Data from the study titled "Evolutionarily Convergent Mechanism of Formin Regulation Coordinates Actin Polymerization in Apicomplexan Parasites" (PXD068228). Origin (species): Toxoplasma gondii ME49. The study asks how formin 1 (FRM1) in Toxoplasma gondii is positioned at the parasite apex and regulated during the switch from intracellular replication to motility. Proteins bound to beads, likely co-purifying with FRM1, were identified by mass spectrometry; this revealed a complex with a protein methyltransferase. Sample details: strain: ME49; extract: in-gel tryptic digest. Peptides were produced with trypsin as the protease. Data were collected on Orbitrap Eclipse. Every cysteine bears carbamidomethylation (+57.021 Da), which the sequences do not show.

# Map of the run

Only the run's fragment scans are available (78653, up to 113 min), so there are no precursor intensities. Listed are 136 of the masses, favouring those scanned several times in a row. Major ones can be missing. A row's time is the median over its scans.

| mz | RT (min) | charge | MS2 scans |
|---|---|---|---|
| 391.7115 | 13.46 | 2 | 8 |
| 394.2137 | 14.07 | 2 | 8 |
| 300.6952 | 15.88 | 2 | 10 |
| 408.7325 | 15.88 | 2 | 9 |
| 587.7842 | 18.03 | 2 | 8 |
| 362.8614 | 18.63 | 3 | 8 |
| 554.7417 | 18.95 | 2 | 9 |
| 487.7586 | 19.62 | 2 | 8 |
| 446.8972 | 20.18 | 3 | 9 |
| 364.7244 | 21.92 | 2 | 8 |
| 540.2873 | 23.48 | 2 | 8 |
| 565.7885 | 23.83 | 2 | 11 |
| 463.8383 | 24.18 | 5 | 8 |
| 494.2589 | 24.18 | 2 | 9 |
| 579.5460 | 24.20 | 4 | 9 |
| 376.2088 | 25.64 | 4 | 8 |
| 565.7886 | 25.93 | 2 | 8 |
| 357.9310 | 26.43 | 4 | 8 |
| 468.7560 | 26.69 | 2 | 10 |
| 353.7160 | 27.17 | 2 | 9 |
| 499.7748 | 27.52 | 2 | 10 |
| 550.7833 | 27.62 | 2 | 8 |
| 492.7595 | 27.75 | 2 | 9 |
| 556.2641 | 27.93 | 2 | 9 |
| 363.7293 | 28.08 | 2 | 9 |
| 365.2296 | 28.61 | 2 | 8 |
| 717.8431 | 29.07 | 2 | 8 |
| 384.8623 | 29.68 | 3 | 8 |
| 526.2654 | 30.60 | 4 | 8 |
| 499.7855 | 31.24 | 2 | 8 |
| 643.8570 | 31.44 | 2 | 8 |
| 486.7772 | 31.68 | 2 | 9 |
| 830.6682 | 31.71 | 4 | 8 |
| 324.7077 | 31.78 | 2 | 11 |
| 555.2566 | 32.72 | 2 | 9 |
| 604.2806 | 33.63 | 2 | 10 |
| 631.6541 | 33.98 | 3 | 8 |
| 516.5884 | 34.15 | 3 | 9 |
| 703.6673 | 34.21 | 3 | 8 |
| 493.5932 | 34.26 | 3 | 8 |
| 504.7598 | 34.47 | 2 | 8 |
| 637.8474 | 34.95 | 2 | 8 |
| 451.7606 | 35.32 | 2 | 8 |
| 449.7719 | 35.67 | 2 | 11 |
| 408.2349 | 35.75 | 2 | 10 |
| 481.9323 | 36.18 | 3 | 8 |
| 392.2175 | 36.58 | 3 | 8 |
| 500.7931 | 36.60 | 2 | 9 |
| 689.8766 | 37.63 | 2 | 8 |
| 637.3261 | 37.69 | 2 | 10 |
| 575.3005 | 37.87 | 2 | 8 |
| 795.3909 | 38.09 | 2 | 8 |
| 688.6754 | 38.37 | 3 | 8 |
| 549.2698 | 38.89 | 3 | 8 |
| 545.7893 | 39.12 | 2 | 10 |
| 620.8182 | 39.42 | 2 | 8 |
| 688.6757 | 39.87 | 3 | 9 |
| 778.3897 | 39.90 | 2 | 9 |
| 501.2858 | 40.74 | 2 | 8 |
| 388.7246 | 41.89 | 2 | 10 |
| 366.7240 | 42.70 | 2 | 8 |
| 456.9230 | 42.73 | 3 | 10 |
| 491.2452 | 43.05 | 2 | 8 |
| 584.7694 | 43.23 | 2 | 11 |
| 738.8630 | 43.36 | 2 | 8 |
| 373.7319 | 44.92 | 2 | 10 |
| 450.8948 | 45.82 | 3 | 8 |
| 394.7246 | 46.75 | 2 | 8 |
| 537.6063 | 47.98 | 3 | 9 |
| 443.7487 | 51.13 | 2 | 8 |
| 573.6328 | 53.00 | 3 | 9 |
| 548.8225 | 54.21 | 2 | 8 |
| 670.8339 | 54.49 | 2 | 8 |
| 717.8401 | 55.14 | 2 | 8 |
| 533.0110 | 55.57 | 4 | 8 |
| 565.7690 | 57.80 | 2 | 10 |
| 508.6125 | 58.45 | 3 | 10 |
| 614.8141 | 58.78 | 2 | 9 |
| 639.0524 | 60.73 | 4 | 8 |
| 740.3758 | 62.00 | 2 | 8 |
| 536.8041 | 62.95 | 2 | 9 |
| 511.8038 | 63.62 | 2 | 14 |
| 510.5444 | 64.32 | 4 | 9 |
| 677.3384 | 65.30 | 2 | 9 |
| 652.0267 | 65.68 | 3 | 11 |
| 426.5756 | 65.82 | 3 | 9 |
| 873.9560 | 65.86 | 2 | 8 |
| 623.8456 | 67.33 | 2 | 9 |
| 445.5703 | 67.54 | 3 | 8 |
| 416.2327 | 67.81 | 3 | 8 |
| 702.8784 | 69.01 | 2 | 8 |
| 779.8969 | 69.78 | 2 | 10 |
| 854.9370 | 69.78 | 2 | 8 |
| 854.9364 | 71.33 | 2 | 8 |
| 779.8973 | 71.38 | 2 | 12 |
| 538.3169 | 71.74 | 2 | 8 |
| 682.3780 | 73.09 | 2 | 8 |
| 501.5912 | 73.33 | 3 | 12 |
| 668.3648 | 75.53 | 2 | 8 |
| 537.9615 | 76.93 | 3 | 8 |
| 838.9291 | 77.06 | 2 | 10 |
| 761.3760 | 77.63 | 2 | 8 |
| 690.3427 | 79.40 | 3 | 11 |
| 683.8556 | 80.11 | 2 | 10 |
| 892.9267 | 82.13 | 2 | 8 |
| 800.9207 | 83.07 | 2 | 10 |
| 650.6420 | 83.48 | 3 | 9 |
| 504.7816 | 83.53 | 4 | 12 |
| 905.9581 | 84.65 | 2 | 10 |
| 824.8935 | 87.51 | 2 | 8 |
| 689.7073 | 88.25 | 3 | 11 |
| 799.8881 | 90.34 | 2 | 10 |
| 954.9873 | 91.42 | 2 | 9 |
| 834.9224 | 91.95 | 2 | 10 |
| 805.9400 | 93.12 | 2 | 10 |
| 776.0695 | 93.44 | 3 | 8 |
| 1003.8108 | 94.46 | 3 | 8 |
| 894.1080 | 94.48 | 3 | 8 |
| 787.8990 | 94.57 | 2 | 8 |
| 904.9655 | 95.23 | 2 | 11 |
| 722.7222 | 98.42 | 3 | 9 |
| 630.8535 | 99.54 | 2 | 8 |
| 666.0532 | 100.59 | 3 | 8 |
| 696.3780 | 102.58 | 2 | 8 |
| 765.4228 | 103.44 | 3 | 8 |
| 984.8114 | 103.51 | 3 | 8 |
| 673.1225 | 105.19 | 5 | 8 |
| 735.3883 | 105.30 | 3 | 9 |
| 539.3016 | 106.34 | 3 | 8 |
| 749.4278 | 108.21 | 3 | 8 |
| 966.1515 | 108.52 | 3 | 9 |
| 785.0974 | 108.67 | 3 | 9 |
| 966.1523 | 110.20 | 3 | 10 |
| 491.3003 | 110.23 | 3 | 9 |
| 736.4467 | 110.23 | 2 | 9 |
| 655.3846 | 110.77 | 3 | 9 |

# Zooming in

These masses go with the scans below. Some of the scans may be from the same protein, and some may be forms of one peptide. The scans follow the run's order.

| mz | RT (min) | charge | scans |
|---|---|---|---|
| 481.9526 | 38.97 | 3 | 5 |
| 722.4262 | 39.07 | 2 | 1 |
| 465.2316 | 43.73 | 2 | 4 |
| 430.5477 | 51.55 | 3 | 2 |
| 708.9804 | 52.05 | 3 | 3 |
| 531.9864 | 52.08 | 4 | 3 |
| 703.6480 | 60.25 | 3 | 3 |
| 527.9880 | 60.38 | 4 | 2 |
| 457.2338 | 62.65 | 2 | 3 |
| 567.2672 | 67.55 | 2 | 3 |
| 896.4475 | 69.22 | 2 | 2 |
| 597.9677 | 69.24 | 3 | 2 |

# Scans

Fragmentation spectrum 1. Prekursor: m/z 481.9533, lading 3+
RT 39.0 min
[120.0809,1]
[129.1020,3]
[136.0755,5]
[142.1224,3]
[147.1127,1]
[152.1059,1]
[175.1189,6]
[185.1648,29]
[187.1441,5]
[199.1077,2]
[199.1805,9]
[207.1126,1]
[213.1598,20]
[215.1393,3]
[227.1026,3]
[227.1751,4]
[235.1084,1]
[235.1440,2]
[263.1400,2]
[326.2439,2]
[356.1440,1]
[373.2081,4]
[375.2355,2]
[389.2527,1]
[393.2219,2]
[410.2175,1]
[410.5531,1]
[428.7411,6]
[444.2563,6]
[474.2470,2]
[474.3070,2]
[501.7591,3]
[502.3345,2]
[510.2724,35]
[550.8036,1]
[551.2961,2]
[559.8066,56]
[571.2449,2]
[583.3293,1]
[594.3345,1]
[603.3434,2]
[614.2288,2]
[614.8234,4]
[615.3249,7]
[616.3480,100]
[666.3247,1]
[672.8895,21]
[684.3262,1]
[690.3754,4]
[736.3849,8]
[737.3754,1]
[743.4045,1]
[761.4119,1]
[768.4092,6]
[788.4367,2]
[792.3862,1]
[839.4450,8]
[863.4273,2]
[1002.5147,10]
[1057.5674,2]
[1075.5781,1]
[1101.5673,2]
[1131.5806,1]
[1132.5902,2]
Match: VLIVYAGQRPATR (99%)
Protein: Uncharacterized protein (TGME49_309600, A0A125YR84)
What each peak is: y1 +R = 175.1189; y4 +PAT = 444.2563; y7++ +GQR = 393.2219; y8++ +A = 428.7411; y9++ +Y = 510.2724; y10++ +V = 559.8066; y11++ +I = 616.3480; y12++ +L = 672.8895; b2 +VL = 213.1598; b3 +I = 326.2439; y5-NH3 = 583.3293; y7-NH3 = 768.4092; y8-NH3 = 839.4450; y9-NH3 = 1002.5147; y9-NH3++ = 501.7591; y10-H2O++ = 550.8036; y10-NH3++ = 551.2961; a2 = 185.1648; internal-LI-CO = 199.1805; internal-YA-CO = 207.1126; internal-LI = 227.1751; internal-YA = 235.1084; internal-VY-CO = 235.1440; internal-VY = 263.1400; Y immonium = 136.0755

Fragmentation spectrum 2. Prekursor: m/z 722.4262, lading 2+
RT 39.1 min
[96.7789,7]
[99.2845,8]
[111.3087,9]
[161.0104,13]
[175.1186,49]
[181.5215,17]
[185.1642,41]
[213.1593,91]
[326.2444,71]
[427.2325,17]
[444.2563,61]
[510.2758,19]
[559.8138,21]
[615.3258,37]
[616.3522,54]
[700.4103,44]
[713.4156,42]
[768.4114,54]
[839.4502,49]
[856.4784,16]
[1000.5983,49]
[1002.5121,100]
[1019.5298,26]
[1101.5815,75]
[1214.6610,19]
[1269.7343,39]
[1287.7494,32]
The same neutral mass as scan 1, at another charge and at about the same time. The peaks in common include scan 1's b2, b3, y1, y4, y9++, y10++ and y11++.
Match: VLIVYAGQRPATR (99%)
Protein: Uncharacterized protein (TGME49_309600, A0A125YR84)
What each peak is: y1 +R = 175.1186; y4 +PAT = 444.2563; y8 = 856.4784; y9 +Y = 1019.5298; y9++ = 510.2758; y10++ +V = 559.8138; y11++ +I = 616.3522; b2 +VL = 213.1593; b3 +I = 326.2444; b9 = 1000.5983; b12 +PAT = 1269.7343; y4-NH3 = 427.2325; y7-NH3 = 768.4114; y8-NH3 = 839.4502; y9-NH3 = 1002.5121; y10-NH3 = 1101.5815; y11-NH3 = 1214.6610; a2 = 185.1642; p-H2O++ = 713.4156

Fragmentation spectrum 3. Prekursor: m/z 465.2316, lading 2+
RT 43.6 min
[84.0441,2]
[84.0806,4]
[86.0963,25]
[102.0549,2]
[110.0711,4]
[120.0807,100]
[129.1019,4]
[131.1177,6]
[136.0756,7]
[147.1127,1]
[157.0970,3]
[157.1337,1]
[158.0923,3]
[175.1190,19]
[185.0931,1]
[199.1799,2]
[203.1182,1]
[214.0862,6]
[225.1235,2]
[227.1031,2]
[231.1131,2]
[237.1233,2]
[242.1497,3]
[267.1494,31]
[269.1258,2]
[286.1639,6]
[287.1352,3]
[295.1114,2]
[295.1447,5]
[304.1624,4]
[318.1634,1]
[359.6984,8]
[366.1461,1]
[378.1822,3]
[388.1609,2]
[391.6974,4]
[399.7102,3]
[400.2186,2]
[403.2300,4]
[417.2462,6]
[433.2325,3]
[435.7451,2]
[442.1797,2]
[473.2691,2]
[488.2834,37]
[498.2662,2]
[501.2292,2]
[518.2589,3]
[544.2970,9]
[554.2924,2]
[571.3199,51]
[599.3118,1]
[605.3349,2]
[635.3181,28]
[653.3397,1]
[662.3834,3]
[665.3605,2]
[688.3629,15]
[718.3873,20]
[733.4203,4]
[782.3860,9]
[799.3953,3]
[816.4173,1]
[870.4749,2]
Match: FFM(+15.99)AIER (99%)
Protein: Uncharacterized protein (TGME49_309600, A0A125YR84)
What each peak is: y1 +R = 175.1190; y2 +E = 304.1624; y3 +I = 417.2462; y4 +A = 488.2834; y5 +M(+15.99) = 635.3181; y5++ = 318.1634; y6 +F = 782.3860; y6++ = 391.6974; b2 +FF = 295.1447; b3 +M(+15.99) = 442.1797; y1-NH3 = 158.0923; y2-NH3 = 287.1352; y3-NH3 = 400.2186; y5-CH4SO = 571.3199; y5-CH4SO++ = 286.1639; y6-CH4SO = 718.3873; y6-CH4SO++ = 359.6984; b3-CH4SO = 378.1822; a2 = 267.1494; p-CH4SO++ = 433.2325; internal-FM(+15.99) = 295.1114; internal-FM(+15.99)A = 366.1461; E-H2O immonium = 84.0441; L/I immonium = 86.0963; E immonium = 102.0549; F immonium = 120.0807

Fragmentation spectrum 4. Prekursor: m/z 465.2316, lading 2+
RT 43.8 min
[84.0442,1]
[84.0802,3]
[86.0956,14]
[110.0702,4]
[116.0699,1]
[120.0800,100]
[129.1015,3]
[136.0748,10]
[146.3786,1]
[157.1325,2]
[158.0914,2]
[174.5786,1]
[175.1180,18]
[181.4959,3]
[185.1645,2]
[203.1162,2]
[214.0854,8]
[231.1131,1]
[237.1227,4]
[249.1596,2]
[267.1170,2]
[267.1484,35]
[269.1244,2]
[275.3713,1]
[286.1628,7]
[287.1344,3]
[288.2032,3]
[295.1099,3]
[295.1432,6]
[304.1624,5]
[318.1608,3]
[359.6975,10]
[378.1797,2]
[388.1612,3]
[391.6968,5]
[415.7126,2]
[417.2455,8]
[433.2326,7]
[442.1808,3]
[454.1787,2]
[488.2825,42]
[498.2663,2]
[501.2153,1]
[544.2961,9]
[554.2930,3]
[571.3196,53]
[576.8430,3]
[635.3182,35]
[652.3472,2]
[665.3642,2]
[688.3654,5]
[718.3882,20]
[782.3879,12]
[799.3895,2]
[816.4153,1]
The same precursor as scan 3 and at about the same time. Shared peaks include scan 3's y1, y2, y3, y4, y5, y5++, y6 and y6++.
Match: FFM(+15.99)AIER (99%)
Protein: Uncharacterized protein (TGME49_309600, A0A125YR84)
What each peak is: y1 +R = 175.1180; y2 +E = 304.1624; y3 +I = 417.2455; y4 +A = 488.2825; y5 +M(+15.99) = 635.3182; y5++ = 318.1608; y6 +F = 782.3879; y6++ = 391.6968; b2 +FF = 295.1432; b3 +M(+15.99) = 442.1808; y1-NH3 = 158.0914; y2-NH3 = 287.1344; y5-CH4SO = 571.3196; y5-CH4SO++ = 286.1628; y6-CH4SO = 718.3882; y6-CH4SO++ = 359.6975; b3-CH4SO = 378.1797; a2 = 267.1484; p-CH4SO++ = 433.2326; internal-FM(+15.99)-CO = 267.1170; internal-FM(+15.99) = 295.1099; E-H2O immonium = 84.0442; L/I immonium = 86.0956; F immonium = 120.0800

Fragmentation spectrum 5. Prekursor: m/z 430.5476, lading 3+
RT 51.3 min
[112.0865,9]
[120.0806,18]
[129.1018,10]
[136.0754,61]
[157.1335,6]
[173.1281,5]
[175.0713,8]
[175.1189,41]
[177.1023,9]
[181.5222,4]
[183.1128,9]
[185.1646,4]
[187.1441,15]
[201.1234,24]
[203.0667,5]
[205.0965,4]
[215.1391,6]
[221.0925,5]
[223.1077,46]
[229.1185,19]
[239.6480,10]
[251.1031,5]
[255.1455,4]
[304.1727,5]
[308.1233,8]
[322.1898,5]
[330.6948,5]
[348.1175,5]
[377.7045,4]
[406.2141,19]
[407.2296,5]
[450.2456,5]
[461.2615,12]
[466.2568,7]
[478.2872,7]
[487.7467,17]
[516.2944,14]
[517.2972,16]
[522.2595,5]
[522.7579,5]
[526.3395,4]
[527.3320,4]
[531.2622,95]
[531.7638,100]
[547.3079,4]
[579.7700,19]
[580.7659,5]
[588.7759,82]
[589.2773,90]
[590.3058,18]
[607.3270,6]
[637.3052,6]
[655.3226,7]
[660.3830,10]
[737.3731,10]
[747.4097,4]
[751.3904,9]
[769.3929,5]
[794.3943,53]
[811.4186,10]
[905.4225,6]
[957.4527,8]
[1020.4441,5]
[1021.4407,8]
Match: IDSYGFEFRR (99%)
Protein: Uncharacterized protein (TGME49_309600, A0A125YR84)
What each peak is: y1 +R = 175.1189; y3 +FR = 478.2872; y3++ = 239.6480; y4 +E = 607.3270; y4++ = 304.1727; y5++ +F = 377.7045; y6 +G = 811.4186; y6++ = 406.2141; y7++ +Y = 487.7467; y8++ +S = 531.2622; y9++ +D = 588.7759; b2 +ID = 229.1185; y3-NH3 = 461.2615; y4-NH3 = 590.3058; y5-NH3 = 737.3731; y6-NH3 = 794.3943; y7-NH3 = 957.4527; y8-H2O++ = 522.2595; y9-H2O++ = 579.7700; a2 = 201.1234; internal-DS-CO = 175.0713; internal-GF-CO = 177.1023; internal-DS = 203.0667; internal-GF = 205.0965; internal-YG = 221.0925; internal-SY-CO = 223.1077; internal-SY = 251.1031; internal-SYG = 308.1233; R-NH3 immonium = 112.0865; F immonium = 120.0806; Y immonium = 136.0754; y8-H2O++ isotope = 522.7579; y8++ isotope = 531.7638; y9++ isotope = 589.2773

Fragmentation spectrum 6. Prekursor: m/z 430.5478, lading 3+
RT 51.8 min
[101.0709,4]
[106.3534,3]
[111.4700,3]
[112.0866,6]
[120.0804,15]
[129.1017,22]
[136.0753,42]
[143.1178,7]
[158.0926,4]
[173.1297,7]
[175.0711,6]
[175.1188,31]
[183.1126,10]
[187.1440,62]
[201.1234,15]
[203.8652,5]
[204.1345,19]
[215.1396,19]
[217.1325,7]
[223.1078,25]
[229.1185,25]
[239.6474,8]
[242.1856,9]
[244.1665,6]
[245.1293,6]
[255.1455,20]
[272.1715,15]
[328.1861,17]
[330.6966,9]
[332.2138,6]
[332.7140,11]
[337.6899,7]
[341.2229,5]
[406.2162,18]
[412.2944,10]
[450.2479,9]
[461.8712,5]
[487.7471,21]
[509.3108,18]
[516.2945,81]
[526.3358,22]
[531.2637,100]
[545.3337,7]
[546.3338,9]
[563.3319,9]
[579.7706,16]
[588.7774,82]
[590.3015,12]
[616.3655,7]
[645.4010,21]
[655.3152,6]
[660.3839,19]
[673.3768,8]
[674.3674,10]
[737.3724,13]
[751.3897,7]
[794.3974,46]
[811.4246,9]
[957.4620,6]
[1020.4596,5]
Same precursor as scan 5 and at about the same time. The peaks in common include that scan's b2, y1, y3++, y6, y6++, y7++, y8++ and y9++.
Match: IDSYGFEFRR (99%)
Protein: Uncharacterized protein (TGME49_309600, A0A125YR84)
What each peak is: y1 +R = 175.1188; y3++ +FR = 239.6474; y6 +GFE = 811.4246; y6++ = 406.2162; y7++ +Y = 487.7471; y8++ +S = 531.2637; y9++ +D = 588.7774; b2 +ID = 229.1185; y1-NH3 = 158.0926; y4-NH3 = 590.3015; y5-NH3 = 737.3724; y6-NH3 = 794.3974; y7-NH3 = 957.4620; y9-H2O++ = 579.7706; a2 = 201.1234; R-NH3 immonium = 112.0866; F immonium = 120.0804; Y immonium = 136.0753

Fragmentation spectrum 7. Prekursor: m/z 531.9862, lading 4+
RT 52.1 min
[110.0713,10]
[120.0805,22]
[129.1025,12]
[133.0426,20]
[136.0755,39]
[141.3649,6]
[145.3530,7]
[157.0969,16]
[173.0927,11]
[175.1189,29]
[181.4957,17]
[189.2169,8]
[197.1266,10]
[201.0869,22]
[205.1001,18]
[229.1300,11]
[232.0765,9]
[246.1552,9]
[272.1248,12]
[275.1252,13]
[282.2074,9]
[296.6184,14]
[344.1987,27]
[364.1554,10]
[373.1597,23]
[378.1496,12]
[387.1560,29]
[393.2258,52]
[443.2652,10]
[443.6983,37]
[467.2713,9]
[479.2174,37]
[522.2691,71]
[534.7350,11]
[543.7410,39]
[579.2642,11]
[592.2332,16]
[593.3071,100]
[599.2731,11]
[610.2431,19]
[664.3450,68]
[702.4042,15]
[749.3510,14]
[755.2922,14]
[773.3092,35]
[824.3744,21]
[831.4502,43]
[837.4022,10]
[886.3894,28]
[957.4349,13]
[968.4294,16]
Match: HHSM(+15.99)TYLAEAGSCAAEFAR (99%)
Protein: Uncharacterized protein (TGME49_309600, A0A125YR84)
What each peak is: y1 +R = 175.1189; y2 +A = 246.1552; y3 +F = 393.2258; y4 +E = 522.2691; y5 +A = 593.3071; y6 +A = 664.3450; y7 +C = 824.3744; y9 +GS = 968.4294; b2 +HH = 275.1252; b5 +SM(+15.99)T = 610.2431; b6 +Y = 773.3092; b6++ = 387.1560; b7 +L = 886.3894; b7++ = 443.6983; b8 +A = 957.4349; b8++ = 479.2174; b9++ +E = 543.7410; b10++ +A = 579.2642; y2-NH3 = 229.1300; y14-H2O++ = 749.3510; b5-H2O = 592.2332; b5-H2O++ = 296.6184; b6-H2O = 755.2922; b6-H2O++ = 378.1496; b9-H2O++ = 534.7350; internal-AE-CO = 173.0927; internal-AE = 201.0869; internal-CA = 232.0765; internal-AEA = 272.1248; H immonium = 110.0713; F immonium = 120.0805; C(cam) immonium = 133.0426; Y immonium = 136.0755

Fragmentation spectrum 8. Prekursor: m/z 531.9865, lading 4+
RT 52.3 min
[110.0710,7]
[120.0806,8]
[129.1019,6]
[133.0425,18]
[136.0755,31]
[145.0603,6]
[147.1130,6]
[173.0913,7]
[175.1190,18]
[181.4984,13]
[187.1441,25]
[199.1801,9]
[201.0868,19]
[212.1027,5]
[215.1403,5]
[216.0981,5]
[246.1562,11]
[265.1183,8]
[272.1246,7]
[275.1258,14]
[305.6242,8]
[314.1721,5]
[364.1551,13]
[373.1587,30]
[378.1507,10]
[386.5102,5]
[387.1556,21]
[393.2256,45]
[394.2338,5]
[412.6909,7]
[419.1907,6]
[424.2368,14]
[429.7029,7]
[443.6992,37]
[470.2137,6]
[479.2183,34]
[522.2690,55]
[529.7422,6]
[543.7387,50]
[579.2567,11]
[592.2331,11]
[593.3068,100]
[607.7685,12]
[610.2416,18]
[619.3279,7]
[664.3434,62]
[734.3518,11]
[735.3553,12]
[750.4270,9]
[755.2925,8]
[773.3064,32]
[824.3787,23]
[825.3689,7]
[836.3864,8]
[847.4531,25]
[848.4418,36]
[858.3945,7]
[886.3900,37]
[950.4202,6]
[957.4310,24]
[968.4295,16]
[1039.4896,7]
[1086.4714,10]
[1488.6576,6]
The same precursor as scan 7 and at about the same time. Recurring here: scan 7's y1, y2, y3, y4, y5, y6, y7 and y9.
Match: HHSM(+15.99)TYLAEAGSCAAEFAR (99%)
Protein: Uncharacterized protein (TGME49_309600, A0A125YR84)
What each peak is: y1 +R = 175.1190; y2 +A = 246.1562; y3 +F = 393.2256; y4 +E = 522.2690; y5 +A = 593.3068; y6 +A = 664.3434; y7 +C = 824.3787; y7++ = 412.6909; y9 +GS = 968.4295; b2 +HH = 275.1258; b5 +SM(+15.99)T = 610.2416; b5++ = 305.6242; b6 +Y = 773.3064; b6++ = 387.1556; b7 +L = 886.3900; b7++ = 443.6992; b8 +A = 957.4310; b8++ = 479.2183; b9 +E = 1086.4714; b9++ = 543.7387; b10++ +A = 579.2567; b10+++ = 386.5102; b11++ +G = 607.7685; y9-H2O = 950.4202; b5-H2O = 592.2331; b6-H2O = 755.2925; b6-H2O++ = 378.1507; b8-H2O++ = 470.2137; a7 = 858.3945; internal-GS = 145.0603; internal-AE-CO = 173.0913; internal-AE = 201.0868; internal-AGS = 216.0981; internal-TY = 265.1183; internal-AEA = 272.1246; internal-LAE = 314.1721; internal-AAEF = 419.1907; H immonium = 110.0710; F immonium = 120.0806; C(cam) immonium = 133.0425; Y immonium = 136.0755

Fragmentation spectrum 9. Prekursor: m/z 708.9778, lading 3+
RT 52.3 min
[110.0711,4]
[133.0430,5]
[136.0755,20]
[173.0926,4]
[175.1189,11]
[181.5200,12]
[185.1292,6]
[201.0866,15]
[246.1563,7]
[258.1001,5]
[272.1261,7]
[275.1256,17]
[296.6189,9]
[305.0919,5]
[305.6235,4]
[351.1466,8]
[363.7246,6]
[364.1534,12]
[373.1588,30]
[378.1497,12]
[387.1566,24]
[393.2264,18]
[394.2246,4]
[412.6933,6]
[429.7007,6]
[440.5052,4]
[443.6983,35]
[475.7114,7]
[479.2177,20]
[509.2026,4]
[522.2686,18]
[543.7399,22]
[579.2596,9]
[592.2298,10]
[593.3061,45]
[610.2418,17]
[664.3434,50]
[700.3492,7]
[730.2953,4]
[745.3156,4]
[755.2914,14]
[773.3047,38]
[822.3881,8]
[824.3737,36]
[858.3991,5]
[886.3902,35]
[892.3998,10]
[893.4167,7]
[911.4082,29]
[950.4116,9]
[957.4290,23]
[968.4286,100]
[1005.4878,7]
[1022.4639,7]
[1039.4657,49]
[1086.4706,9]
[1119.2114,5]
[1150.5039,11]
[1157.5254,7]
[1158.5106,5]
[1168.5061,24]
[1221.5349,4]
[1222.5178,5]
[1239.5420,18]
The same neutral mass as scan 7, at another charge and at about the same time. Recurring here: scan 7's y1, y2, y3, y4, y5, y6, y7 and y9.
Match: HHSM(+15.99)TYLAEAGSCAAEFAR (99%)
Protein: Uncharacterized protein (TGME49_309600, A0A125YR84)
What each peak is: y1 +R = 175.1189; y2 +A = 246.1563; y3 +F = 393.2264; y4 +E = 522.2686; y5 +A = 593.3061; y6 +A = 664.3434; y7 +C = 824.3737; y7++ = 412.6933; y8 +S = 911.4082; y9 +G = 968.4286; y10 +A = 1039.4657; y11 +E = 1168.5061; y12 +A = 1239.5420; b2 +HH = 275.1256; b5 +SM(+15.99)T = 610.2418; b5++ = 305.6235; b6 +Y = 773.3047; b6++ = 387.1566; b7 +L = 886.3902; b7++ = 443.6983; b8 +A = 957.4290; b8++ = 479.2177; b9 +E = 1086.4706; b9++ = 543.7399; b10++ +A = 579.2596; y9-H2O = 950.4116; y9-H2O++ = 475.7114; y11-H2O = 1150.5039; y12-H2O = 1221.5349; y12-NH3 = 1222.5178; b5-H2O = 592.2298; b5-H2O++ = 296.6189; b6-H2O = 755.2914; b6-H2O++ = 378.1497; b7-CH4SO = 822.3881; a6 = 745.3156; a7 = 858.3991; internal-AE-CO = 173.0926; internal-LA = 185.1292; internal-AE = 201.0866; internal-AEA = 272.1261; internal-GSC = 305.0919; H immonium = 110.0711; C(cam) immonium = 133.0430; Y immonium = 136.0755

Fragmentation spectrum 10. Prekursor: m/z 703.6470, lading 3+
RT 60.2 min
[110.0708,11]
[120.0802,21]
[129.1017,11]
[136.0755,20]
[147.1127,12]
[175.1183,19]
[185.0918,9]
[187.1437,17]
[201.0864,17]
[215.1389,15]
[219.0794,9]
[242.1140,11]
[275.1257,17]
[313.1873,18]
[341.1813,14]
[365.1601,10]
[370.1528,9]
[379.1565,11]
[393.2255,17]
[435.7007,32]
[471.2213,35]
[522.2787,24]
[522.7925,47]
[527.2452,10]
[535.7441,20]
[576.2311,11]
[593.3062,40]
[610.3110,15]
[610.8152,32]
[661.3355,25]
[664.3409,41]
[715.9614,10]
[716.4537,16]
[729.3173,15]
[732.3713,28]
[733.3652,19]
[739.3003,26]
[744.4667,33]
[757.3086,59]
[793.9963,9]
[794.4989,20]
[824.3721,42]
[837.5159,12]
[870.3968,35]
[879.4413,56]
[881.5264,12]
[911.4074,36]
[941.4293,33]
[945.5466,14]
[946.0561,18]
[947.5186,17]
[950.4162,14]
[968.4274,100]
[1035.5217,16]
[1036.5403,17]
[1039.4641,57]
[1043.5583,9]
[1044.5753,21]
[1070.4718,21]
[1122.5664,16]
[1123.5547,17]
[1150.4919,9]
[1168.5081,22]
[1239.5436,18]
Against scan 9, this peptide measures about 15.99 Da lighter. Recurring here: scan 9's y5, y6, y7, y8, y9, y10, y11 and y12. Shifted by that mass, divided by the ion's charge: scan 9's b6 to 757.3086, b6++ to 379.1565, b7 to 870.3968, b7++ to 435.7007, b8 to 941.4293.
Match: HHSMTYLAEAGSCAAEFAR (99%)
Protein: Uncharacterized protein (TGME49_309600, A0A125YR84)
What each peak is: y1 +R = 175.1183; y3 +FA = 393.2255; y5 +AE = 593.3062; y6 +A = 664.3409; y7 +C = 824.3721; y8 +S = 911.4074; y9 +G = 968.4274; y10 +A = 1039.4641; y11 +E = 1168.5081; y12 +A = 1239.5436; b2 +HH = 275.1257; b6 = 757.3086; b6++ = 379.1565; b7 +L = 870.3968; b7++ = 435.7007; b8 +A = 941.4293; b8++ = 471.2213; b9 +E = 1070.4718; b9++ = 535.7441; y9-H2O = 950.4162; y11-H2O = 1150.4919; b5-H2O = 576.2311; b6-H2O = 739.3003; b6-H2O++ = 370.1528; a6 = 729.3173; internal-AE = 201.0864; internal-SM = 219.0794; H immonium = 110.0708; F immonium = 120.0802; Y immonium = 136.0755
Probable second peptide in the scan: ADPSGVFAGPCSLK (2+, m/z 703.34): y1 = 147.1127; b6 = 527.2452; y6 = 661.3355; y7 = 732.3713; y8 = 879.4413; y11 = 1122.5664

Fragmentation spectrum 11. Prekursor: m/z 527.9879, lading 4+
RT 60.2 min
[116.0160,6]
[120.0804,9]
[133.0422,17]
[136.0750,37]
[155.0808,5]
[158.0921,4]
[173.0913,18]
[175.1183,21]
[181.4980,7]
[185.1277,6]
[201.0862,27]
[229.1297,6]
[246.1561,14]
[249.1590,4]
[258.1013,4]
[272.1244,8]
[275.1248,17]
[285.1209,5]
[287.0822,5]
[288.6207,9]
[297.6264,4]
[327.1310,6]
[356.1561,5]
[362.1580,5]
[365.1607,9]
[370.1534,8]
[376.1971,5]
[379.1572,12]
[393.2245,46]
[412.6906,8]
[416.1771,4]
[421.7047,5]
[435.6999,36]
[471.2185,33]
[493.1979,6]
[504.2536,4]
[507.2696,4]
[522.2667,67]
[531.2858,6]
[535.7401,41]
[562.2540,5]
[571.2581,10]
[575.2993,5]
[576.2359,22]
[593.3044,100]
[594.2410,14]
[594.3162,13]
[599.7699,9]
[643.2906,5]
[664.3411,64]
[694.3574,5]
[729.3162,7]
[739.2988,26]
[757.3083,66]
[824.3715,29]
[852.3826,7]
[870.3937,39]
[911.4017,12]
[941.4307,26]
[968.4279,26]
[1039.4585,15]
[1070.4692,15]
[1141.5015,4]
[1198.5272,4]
Same neutral mass as scan 10, at another charge and at about the same time. Recurring here: scan 10's y1, y3, y5, y6, y7, y8, y9 and y10.
Match: HHSMTYLAEAGSCAAEFAR (99%)
Protein: Uncharacterized protein (TGME49_309600, A0A125YR84)
What each peak is: y1 +R = 175.1183; y2 +A = 246.1561; y3 +F = 393.2245; y4 +E = 522.2667; y5 +A = 593.3044; y6 +A = 664.3411; y7 +C = 824.3715; y7++ = 412.6906; y8 +S = 911.4017; y9 +G = 968.4279; y10 +A = 1039.4585; b2 +HH = 275.1248; b3 +S = 362.1580; b4 +M = 493.1979; b5 +T = 594.2410; b5++ = 297.6264; b6 +Y = 757.3083; b6++ = 379.1572; b7 +L = 870.3937; b7++ = 435.6999; b8 +A = 941.4307; b8++ = 471.2185; b9 +E = 1070.4692; b9++ = 535.7401; b10 +A = 1141.5015; b10++ = 571.2581; b11 +G = 1198.5272; b11++ = 599.7699; b12++ +S = 643.2906; y1-NH3 = 158.0921; y2-NH3 = 229.1297; y3-NH3 = 376.1971; y4-H2O = 504.2536; y5-H2O = 575.2993; b5-H2O = 576.2359; b5-H2O++ = 288.6207; b6-H2O = 739.2988; b6-H2O++ = 370.1534; b7-H2O = 852.3826; b10-H2O++ = 562.2540; a6 = 729.3162; internal-AE-CO = 173.0913; internal-LA = 185.1277; internal-AE = 201.0862; internal-AEA = 272.1244; F immonium = 120.0804; C(cam) immonium = 133.0422; Y immonium = 136.0750

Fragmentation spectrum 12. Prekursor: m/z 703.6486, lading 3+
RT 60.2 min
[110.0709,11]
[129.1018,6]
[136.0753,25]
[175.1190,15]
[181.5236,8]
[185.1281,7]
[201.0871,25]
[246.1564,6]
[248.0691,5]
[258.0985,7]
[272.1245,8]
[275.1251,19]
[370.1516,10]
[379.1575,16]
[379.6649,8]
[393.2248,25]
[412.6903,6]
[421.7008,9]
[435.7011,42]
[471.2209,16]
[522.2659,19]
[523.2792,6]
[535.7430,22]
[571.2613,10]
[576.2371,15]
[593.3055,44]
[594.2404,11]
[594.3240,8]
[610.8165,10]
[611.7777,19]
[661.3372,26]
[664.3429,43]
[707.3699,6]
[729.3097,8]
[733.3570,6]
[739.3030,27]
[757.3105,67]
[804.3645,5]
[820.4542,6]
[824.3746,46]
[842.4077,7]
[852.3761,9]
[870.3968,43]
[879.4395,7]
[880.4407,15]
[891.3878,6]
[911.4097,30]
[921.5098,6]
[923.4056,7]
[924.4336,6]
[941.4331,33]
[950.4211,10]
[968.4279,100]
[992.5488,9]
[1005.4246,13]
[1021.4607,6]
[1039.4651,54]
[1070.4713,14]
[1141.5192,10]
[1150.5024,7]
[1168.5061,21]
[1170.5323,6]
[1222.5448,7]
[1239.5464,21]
Same neutral mass as scan 11, in a different charge state and at about the same time. Recurring here: that scan's y4, y5, y6, y7, y7++, y8, y9 and y10.
Match: HHSMTYLAEAGSCAAEFAR (99%)
Protein: Uncharacterized protein (TGME49_309600, A0A125YR84)
What each peak is: y1 +R = 175.1190; y2 +A = 246.1564; y3 +F = 393.2248; y4 +E = 522.2659; y5 +A = 593.3055; y6 +A = 664.3429; y7 +C = 824.3746; y7++ = 412.6903; y8 +S = 911.4097; y9 +G = 968.4279; y10 +A = 1039.4651; y11 +E = 1168.5061; y12 +A = 1239.5464; b2 +HH = 275.1251; b5 +SMT = 594.2404; b6 +Y = 757.3105; b6++ = 379.1575; b7 +L = 870.3968; b7++ = 435.7011; b8 +A = 941.4331; b8++ = 471.2209; b9 +E = 1070.4713; b9++ = 535.7430; b10 +A = 1141.5192; b10++ = 571.2613; y9-H2O = 950.4211; y10-H2O = 1021.4607; y11-H2O = 1150.5024; b5-H2O = 576.2371; b6-H2O = 739.3030; b6-H2O++ = 370.1516; b7-H2O = 852.3761; internal-LA = 185.1281; internal-AE = 201.0871; internal-SC = 248.0691; internal-AEA = 272.1245; H immonium = 110.0709; Y immonium = 136.0753

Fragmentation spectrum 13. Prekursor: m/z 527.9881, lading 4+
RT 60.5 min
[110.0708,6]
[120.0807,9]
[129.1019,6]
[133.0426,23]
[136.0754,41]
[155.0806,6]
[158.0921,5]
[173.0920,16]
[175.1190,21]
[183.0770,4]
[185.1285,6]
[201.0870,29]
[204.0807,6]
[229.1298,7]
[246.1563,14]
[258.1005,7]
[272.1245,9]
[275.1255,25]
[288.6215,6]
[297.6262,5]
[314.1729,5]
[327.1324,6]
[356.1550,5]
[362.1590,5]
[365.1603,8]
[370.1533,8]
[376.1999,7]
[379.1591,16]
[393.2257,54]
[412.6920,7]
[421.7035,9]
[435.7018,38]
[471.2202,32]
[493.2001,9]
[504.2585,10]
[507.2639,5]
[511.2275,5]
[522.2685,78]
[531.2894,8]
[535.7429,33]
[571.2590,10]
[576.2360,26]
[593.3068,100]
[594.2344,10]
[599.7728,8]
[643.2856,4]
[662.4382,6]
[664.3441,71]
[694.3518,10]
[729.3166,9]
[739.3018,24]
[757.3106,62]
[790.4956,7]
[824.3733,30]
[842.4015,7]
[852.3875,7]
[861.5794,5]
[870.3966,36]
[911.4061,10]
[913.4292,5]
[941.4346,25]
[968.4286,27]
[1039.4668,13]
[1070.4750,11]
The same neutral mass as scan 12, in a different charge state and at about the same time. The peaks in common include that scan's y4, y5, y6, y7, y7++, y8, y9 and y10.
Match: HHSMTYLAEAGSCAAEFAR (99%)
Protein: Uncharacterized protein (TGME49_309600, A0A125YR84)
What each peak is: y1 +R = 175.1190; y2 +A = 246.1563; y3 +F = 393.2257; y4 +E = 522.2685; y5 +A = 593.3068; y6 +A = 664.3441; y7 +C = 824.3733; y7++ = 412.6920; y8 +S = 911.4061; y9 +G = 968.4286; y10 +A = 1039.4668; b2 +HH = 275.1255; b3 +S = 362.1590; b4 +M = 493.2001; b5++ +T = 297.6262; b6 +Y = 757.3106; b6++ = 379.1591; b7 +L = 870.3966; b7++ = 435.7018; b8 +A = 941.4346; b8++ = 471.2202; b9 +E = 1070.4750; b9++ = 535.7429; b10++ +A = 571.2590; b11++ +G = 599.7728; b12++ +S = 643.2856; y1-NH3 = 158.0921; y2-NH3 = 229.1298; y3-NH3 = 376.1999; y4-H2O = 504.2585; y10-H2O++ = 511.2275; b5-H2O = 576.2360; b5-H2O++ = 288.6215; b6-H2O = 739.3018; b6-H2O++ = 370.1533; b7-H2O = 852.3875; a6 = 729.3166; a7 = 842.4015; internal-AE-CO = 173.0920; internal-AE-H2O = 183.0770; internal-LA = 185.1285; internal-AE = 201.0870; internal-AEA = 272.1245; internal-LAE = 314.1729; H immonium = 110.0708; F immonium = 120.0807; C(cam) immonium = 133.0426; Y immonium = 136.0754

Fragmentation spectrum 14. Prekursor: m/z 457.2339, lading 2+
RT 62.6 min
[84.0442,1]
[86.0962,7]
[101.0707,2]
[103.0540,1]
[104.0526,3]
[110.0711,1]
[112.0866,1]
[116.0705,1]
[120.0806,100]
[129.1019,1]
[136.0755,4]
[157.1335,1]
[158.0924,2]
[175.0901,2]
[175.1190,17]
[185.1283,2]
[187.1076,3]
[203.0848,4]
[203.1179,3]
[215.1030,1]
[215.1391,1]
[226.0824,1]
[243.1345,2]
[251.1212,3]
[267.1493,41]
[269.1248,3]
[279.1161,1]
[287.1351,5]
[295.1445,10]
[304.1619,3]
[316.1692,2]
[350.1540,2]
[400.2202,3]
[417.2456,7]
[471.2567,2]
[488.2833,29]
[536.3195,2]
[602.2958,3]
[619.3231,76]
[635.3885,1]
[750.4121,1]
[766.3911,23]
Against scan 3, this peptide measures about 16.00 Da lighter. Recurring here: that scan's b2, y1, y2, y3 and y4. Moved by the same mass: that scan's y5 to 619.3231, y6 to 766.3911.
Match: FFMAIER (99%)
Protein: Uncharacterized protein (TGME49_309600, A0A125YR84)
What each peak is: y1 +R = 175.1190; y2 +E = 304.1619; y3 +I = 417.2456; y4 +A = 488.2833; y5 +M = 619.3231; y6 +F = 766.3911; b2 +FF = 295.1445; y1-NH3 = 158.0924; y2-NH3 = 287.1351; y3-NH3 = 400.2202; y4-NH3 = 471.2567; y5-NH3 = 602.2958; a2 = 267.1493; internal-AI-CO = 157.1335; internal-MA-CO = 175.0901; internal-AI = 185.1283; internal-MA = 203.0848; internal-IE-CO = 215.1391; internal-IE = 243.1345; internal-FM-CO = 251.1212; internal-FM = 279.1161; internal-MAI = 316.1692; internal-FMA = 350.1540; E-H2O immonium = 84.0442; L/I immonium = 86.0962; M immonium = 104.0526; R-NH3 immonium = 112.0866; F immonium = 120.0806

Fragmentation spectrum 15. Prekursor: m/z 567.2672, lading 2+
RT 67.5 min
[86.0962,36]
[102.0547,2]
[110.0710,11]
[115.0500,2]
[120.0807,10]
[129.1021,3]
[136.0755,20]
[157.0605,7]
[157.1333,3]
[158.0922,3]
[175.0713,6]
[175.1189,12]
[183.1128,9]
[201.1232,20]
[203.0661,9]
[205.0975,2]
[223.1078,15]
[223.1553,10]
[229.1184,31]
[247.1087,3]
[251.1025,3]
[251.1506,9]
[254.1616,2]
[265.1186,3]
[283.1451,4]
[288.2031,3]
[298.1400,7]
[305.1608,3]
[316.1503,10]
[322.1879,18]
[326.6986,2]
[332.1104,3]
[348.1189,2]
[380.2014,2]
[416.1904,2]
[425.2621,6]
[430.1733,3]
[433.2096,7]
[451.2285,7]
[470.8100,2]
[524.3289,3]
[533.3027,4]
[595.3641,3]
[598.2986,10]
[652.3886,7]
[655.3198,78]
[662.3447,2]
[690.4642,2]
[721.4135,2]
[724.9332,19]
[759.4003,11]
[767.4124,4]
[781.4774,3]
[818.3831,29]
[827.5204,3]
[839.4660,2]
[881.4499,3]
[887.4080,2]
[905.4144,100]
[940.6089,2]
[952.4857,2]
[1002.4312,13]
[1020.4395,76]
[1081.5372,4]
Compared with scan 5, this peptide measures about 156.10 Da lighter. Recurring here: scan 5's b2 and y1. Moved by the same mass: that scan's y3 to 322.1879 (y2 here), y4 to 451.2285 (y3 here), y6 to 655.3198 (y5 here).
Match: IDSYGFEFR (99%)
Protein: Uncharacterized protein (TGME49_309600, A0A125YR84)
What each peak is: y1 +R = 175.1189; y2 +F = 322.1879; y3 +E = 451.2285; y4 +F = 598.2986; y5 +G = 655.3198; y6 +Y = 818.3831; y7 +S = 905.4144; y8 +D = 1020.4395; b2 +ID = 229.1184; b3 +S = 316.1503; y1-NH3 = 158.0922; y2-NH3 = 305.1608; y7-H2O = 887.4080; y8-H2O = 1002.4312; b3-H2O = 298.1400; a2 = 201.1232; internal-GF = 205.0975; internal-SY-CO = 223.1078; internal-SY = 251.1025; L/I immonium = 86.0962; E immonium = 102.0547; F immonium = 120.0807; Y immonium = 136.0755
Probable second peptide in the scan: SDEYFYEHIEANDGAVHLR (4+, m/z 567.01): b2 = 203.0661; y2 = 288.2031; b3 = 332.1104; y3 = 425.2621; y4 = 524.3289; y5 = 595.3641; y6 = 652.3886; y7 = 767.4124; y10 = 1081.5372

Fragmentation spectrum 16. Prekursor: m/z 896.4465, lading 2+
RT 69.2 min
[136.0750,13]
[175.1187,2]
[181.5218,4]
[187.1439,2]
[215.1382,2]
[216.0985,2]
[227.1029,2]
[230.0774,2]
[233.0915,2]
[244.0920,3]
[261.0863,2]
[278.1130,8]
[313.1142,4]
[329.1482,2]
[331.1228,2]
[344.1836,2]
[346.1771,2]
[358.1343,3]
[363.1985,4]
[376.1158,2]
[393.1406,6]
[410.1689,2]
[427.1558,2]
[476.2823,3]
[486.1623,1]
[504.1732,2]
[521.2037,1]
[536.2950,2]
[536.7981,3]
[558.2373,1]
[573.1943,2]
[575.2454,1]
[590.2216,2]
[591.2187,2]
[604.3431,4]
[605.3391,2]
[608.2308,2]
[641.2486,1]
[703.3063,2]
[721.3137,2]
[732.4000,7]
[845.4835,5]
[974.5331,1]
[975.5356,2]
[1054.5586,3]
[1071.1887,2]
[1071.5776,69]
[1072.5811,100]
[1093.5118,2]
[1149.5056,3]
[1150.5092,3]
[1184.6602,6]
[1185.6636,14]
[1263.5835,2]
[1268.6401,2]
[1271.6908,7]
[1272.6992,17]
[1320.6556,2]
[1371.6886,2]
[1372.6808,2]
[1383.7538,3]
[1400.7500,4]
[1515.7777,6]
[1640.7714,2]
Match: YNDQSLPEIQQLSTR (99%)
Protein: Uncharacterized protein (TGME49_309600, A0A125YR84)
What each peak is: y1 +R = 175.1187; y3 +ST = 363.1985; y4 +L = 476.2823; y5 +Q = 604.3431; y6 +Q = 732.4000; y7 +I = 845.4835; y8 +E = 974.5331; y9 +P = 1071.5776; y9++ = 536.2950; y10 +L = 1184.6602; y11 +S = 1271.6908; b2 +YN = 278.1130; b3 +D = 393.1406; b4 +Q = 521.2037; b5 +S = 608.2308; b6 +L = 721.3137; y9-NH3 = 1054.5586; b2-NH3 = 261.0863; b3-NH3 = 376.1158; b4-NH3 = 504.1732; b5-H2O = 590.2216; b6-H2O = 703.3063; internal-QS = 216.0985; internal-PE = 227.1029; internal-ND = 230.0774; internal-DQ = 244.0920; internal-DQS-H2O = 313.1142; internal-DQS = 331.1228; internal-NDQ = 358.1343; Y immonium = 136.0750

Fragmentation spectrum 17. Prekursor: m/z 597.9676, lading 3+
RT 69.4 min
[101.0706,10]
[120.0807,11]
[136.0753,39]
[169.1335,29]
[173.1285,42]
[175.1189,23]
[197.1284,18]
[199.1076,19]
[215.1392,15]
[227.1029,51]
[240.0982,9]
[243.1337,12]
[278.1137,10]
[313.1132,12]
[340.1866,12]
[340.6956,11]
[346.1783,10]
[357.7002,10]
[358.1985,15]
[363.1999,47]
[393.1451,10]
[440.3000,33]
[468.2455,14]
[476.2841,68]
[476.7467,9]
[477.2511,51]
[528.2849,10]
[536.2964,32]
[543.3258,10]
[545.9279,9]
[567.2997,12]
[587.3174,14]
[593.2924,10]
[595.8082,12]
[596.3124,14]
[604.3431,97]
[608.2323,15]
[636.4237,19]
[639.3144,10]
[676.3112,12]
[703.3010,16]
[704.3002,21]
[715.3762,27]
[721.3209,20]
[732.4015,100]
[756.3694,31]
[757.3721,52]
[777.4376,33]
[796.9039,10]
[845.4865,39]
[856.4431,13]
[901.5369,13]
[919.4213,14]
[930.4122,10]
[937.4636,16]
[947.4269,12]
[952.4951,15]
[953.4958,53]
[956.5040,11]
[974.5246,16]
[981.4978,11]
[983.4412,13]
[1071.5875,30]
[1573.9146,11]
Same neutral mass as scan 16, in a different charge state and at about the same time. Recurring here: scan 16's y3, y4, y5, y6, y7, y8, y9 and y9++.
Match: YNDQSLPEIQQLSTR (99%)
Protein: Uncharacterized protein (TGME49_309600, A0A125YR84)
What each peak is: y1 +R = 175.1189; y3 +ST = 363.1999; y4 +L = 476.2841; y5 +Q = 604.3431; y6 +Q = 732.4015; y7 +I = 845.4865; y8 +E = 974.5246; y9 +P = 1071.5875; y9++ = 536.2964; b2 +YN = 278.1137; b3 +D = 393.1451; b5 +QS = 608.2323; b6 +L = 721.3209; b8 +PE = 947.4269; y3-NH3 = 346.1783; y5-NH3 = 587.3174; y6-NH3 = 715.3762; y6-H2O++ = 357.7002; y8-H2O = 956.5040; b6-H2O = 703.3010; b6-NH3 = 704.3002; a8 = 919.4213; internal-PE-CO = 199.1076; internal-EI-CO = 215.1392; internal-PE = 227.1029; internal-EI = 243.1337; internal-LPE = 340.1866; internal-PEIQ = 468.2455; Q immonium = 101.0706; Y immonium = 136.0753

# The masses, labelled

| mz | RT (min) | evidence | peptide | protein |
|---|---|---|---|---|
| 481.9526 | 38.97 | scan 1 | VLIVYAGQRPATR | Uncharacterized protein (A0A125YR84) |
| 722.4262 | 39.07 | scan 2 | VLIVYAGQRPATR | Uncharacterized protein (A0A125YR84) |
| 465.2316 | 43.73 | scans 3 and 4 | FFM(+15.99)AIER | Uncharacterized protein (A0A125YR84) |
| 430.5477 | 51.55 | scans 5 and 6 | IDSYGFEFRR | Uncharacterized protein (A0A125YR84) |
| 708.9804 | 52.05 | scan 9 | HHSM(+15.99)TYLAEAGSCAAEFAR | Uncharacterized protein (A0A125YR84) |
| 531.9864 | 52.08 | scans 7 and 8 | HHSM(+15.99)TYLAEAGSCAAEFAR | Uncharacterized protein (A0A125YR84) |
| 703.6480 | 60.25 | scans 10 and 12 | HHSMTYLAEAGSCAAEFAR | Uncharacterized protein (A0A125YR84) |
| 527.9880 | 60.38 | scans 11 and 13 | HHSMTYLAEAGSCAAEFAR | Uncharacterized protein (A0A125YR84) |
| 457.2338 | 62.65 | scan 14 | FFMAIER | Uncharacterized protein (A0A125YR84) |
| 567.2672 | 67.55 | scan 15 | IDSYGFEFR | Uncharacterized protein (A0A125YR84) |
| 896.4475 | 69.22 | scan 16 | YNDQSLPEIQQLSTR | Uncharacterized protein (A0A125YR84) |
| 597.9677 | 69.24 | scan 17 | YNDQSLPEIQQLSTR | Uncharacterized protein (A0A125YR84) |

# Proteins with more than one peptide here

- Scans 1, 2, 3, 4, 5, 6, 7, 8, 9, 10, 11, 12, 13, 14, 15, 16 and 17: 6 peptides of Uncharacterized protein (TGME49_309600, A0A125YR84). These scans cover residues 666-675, 698-710, 719-752 and 759-765 of its 960 residues.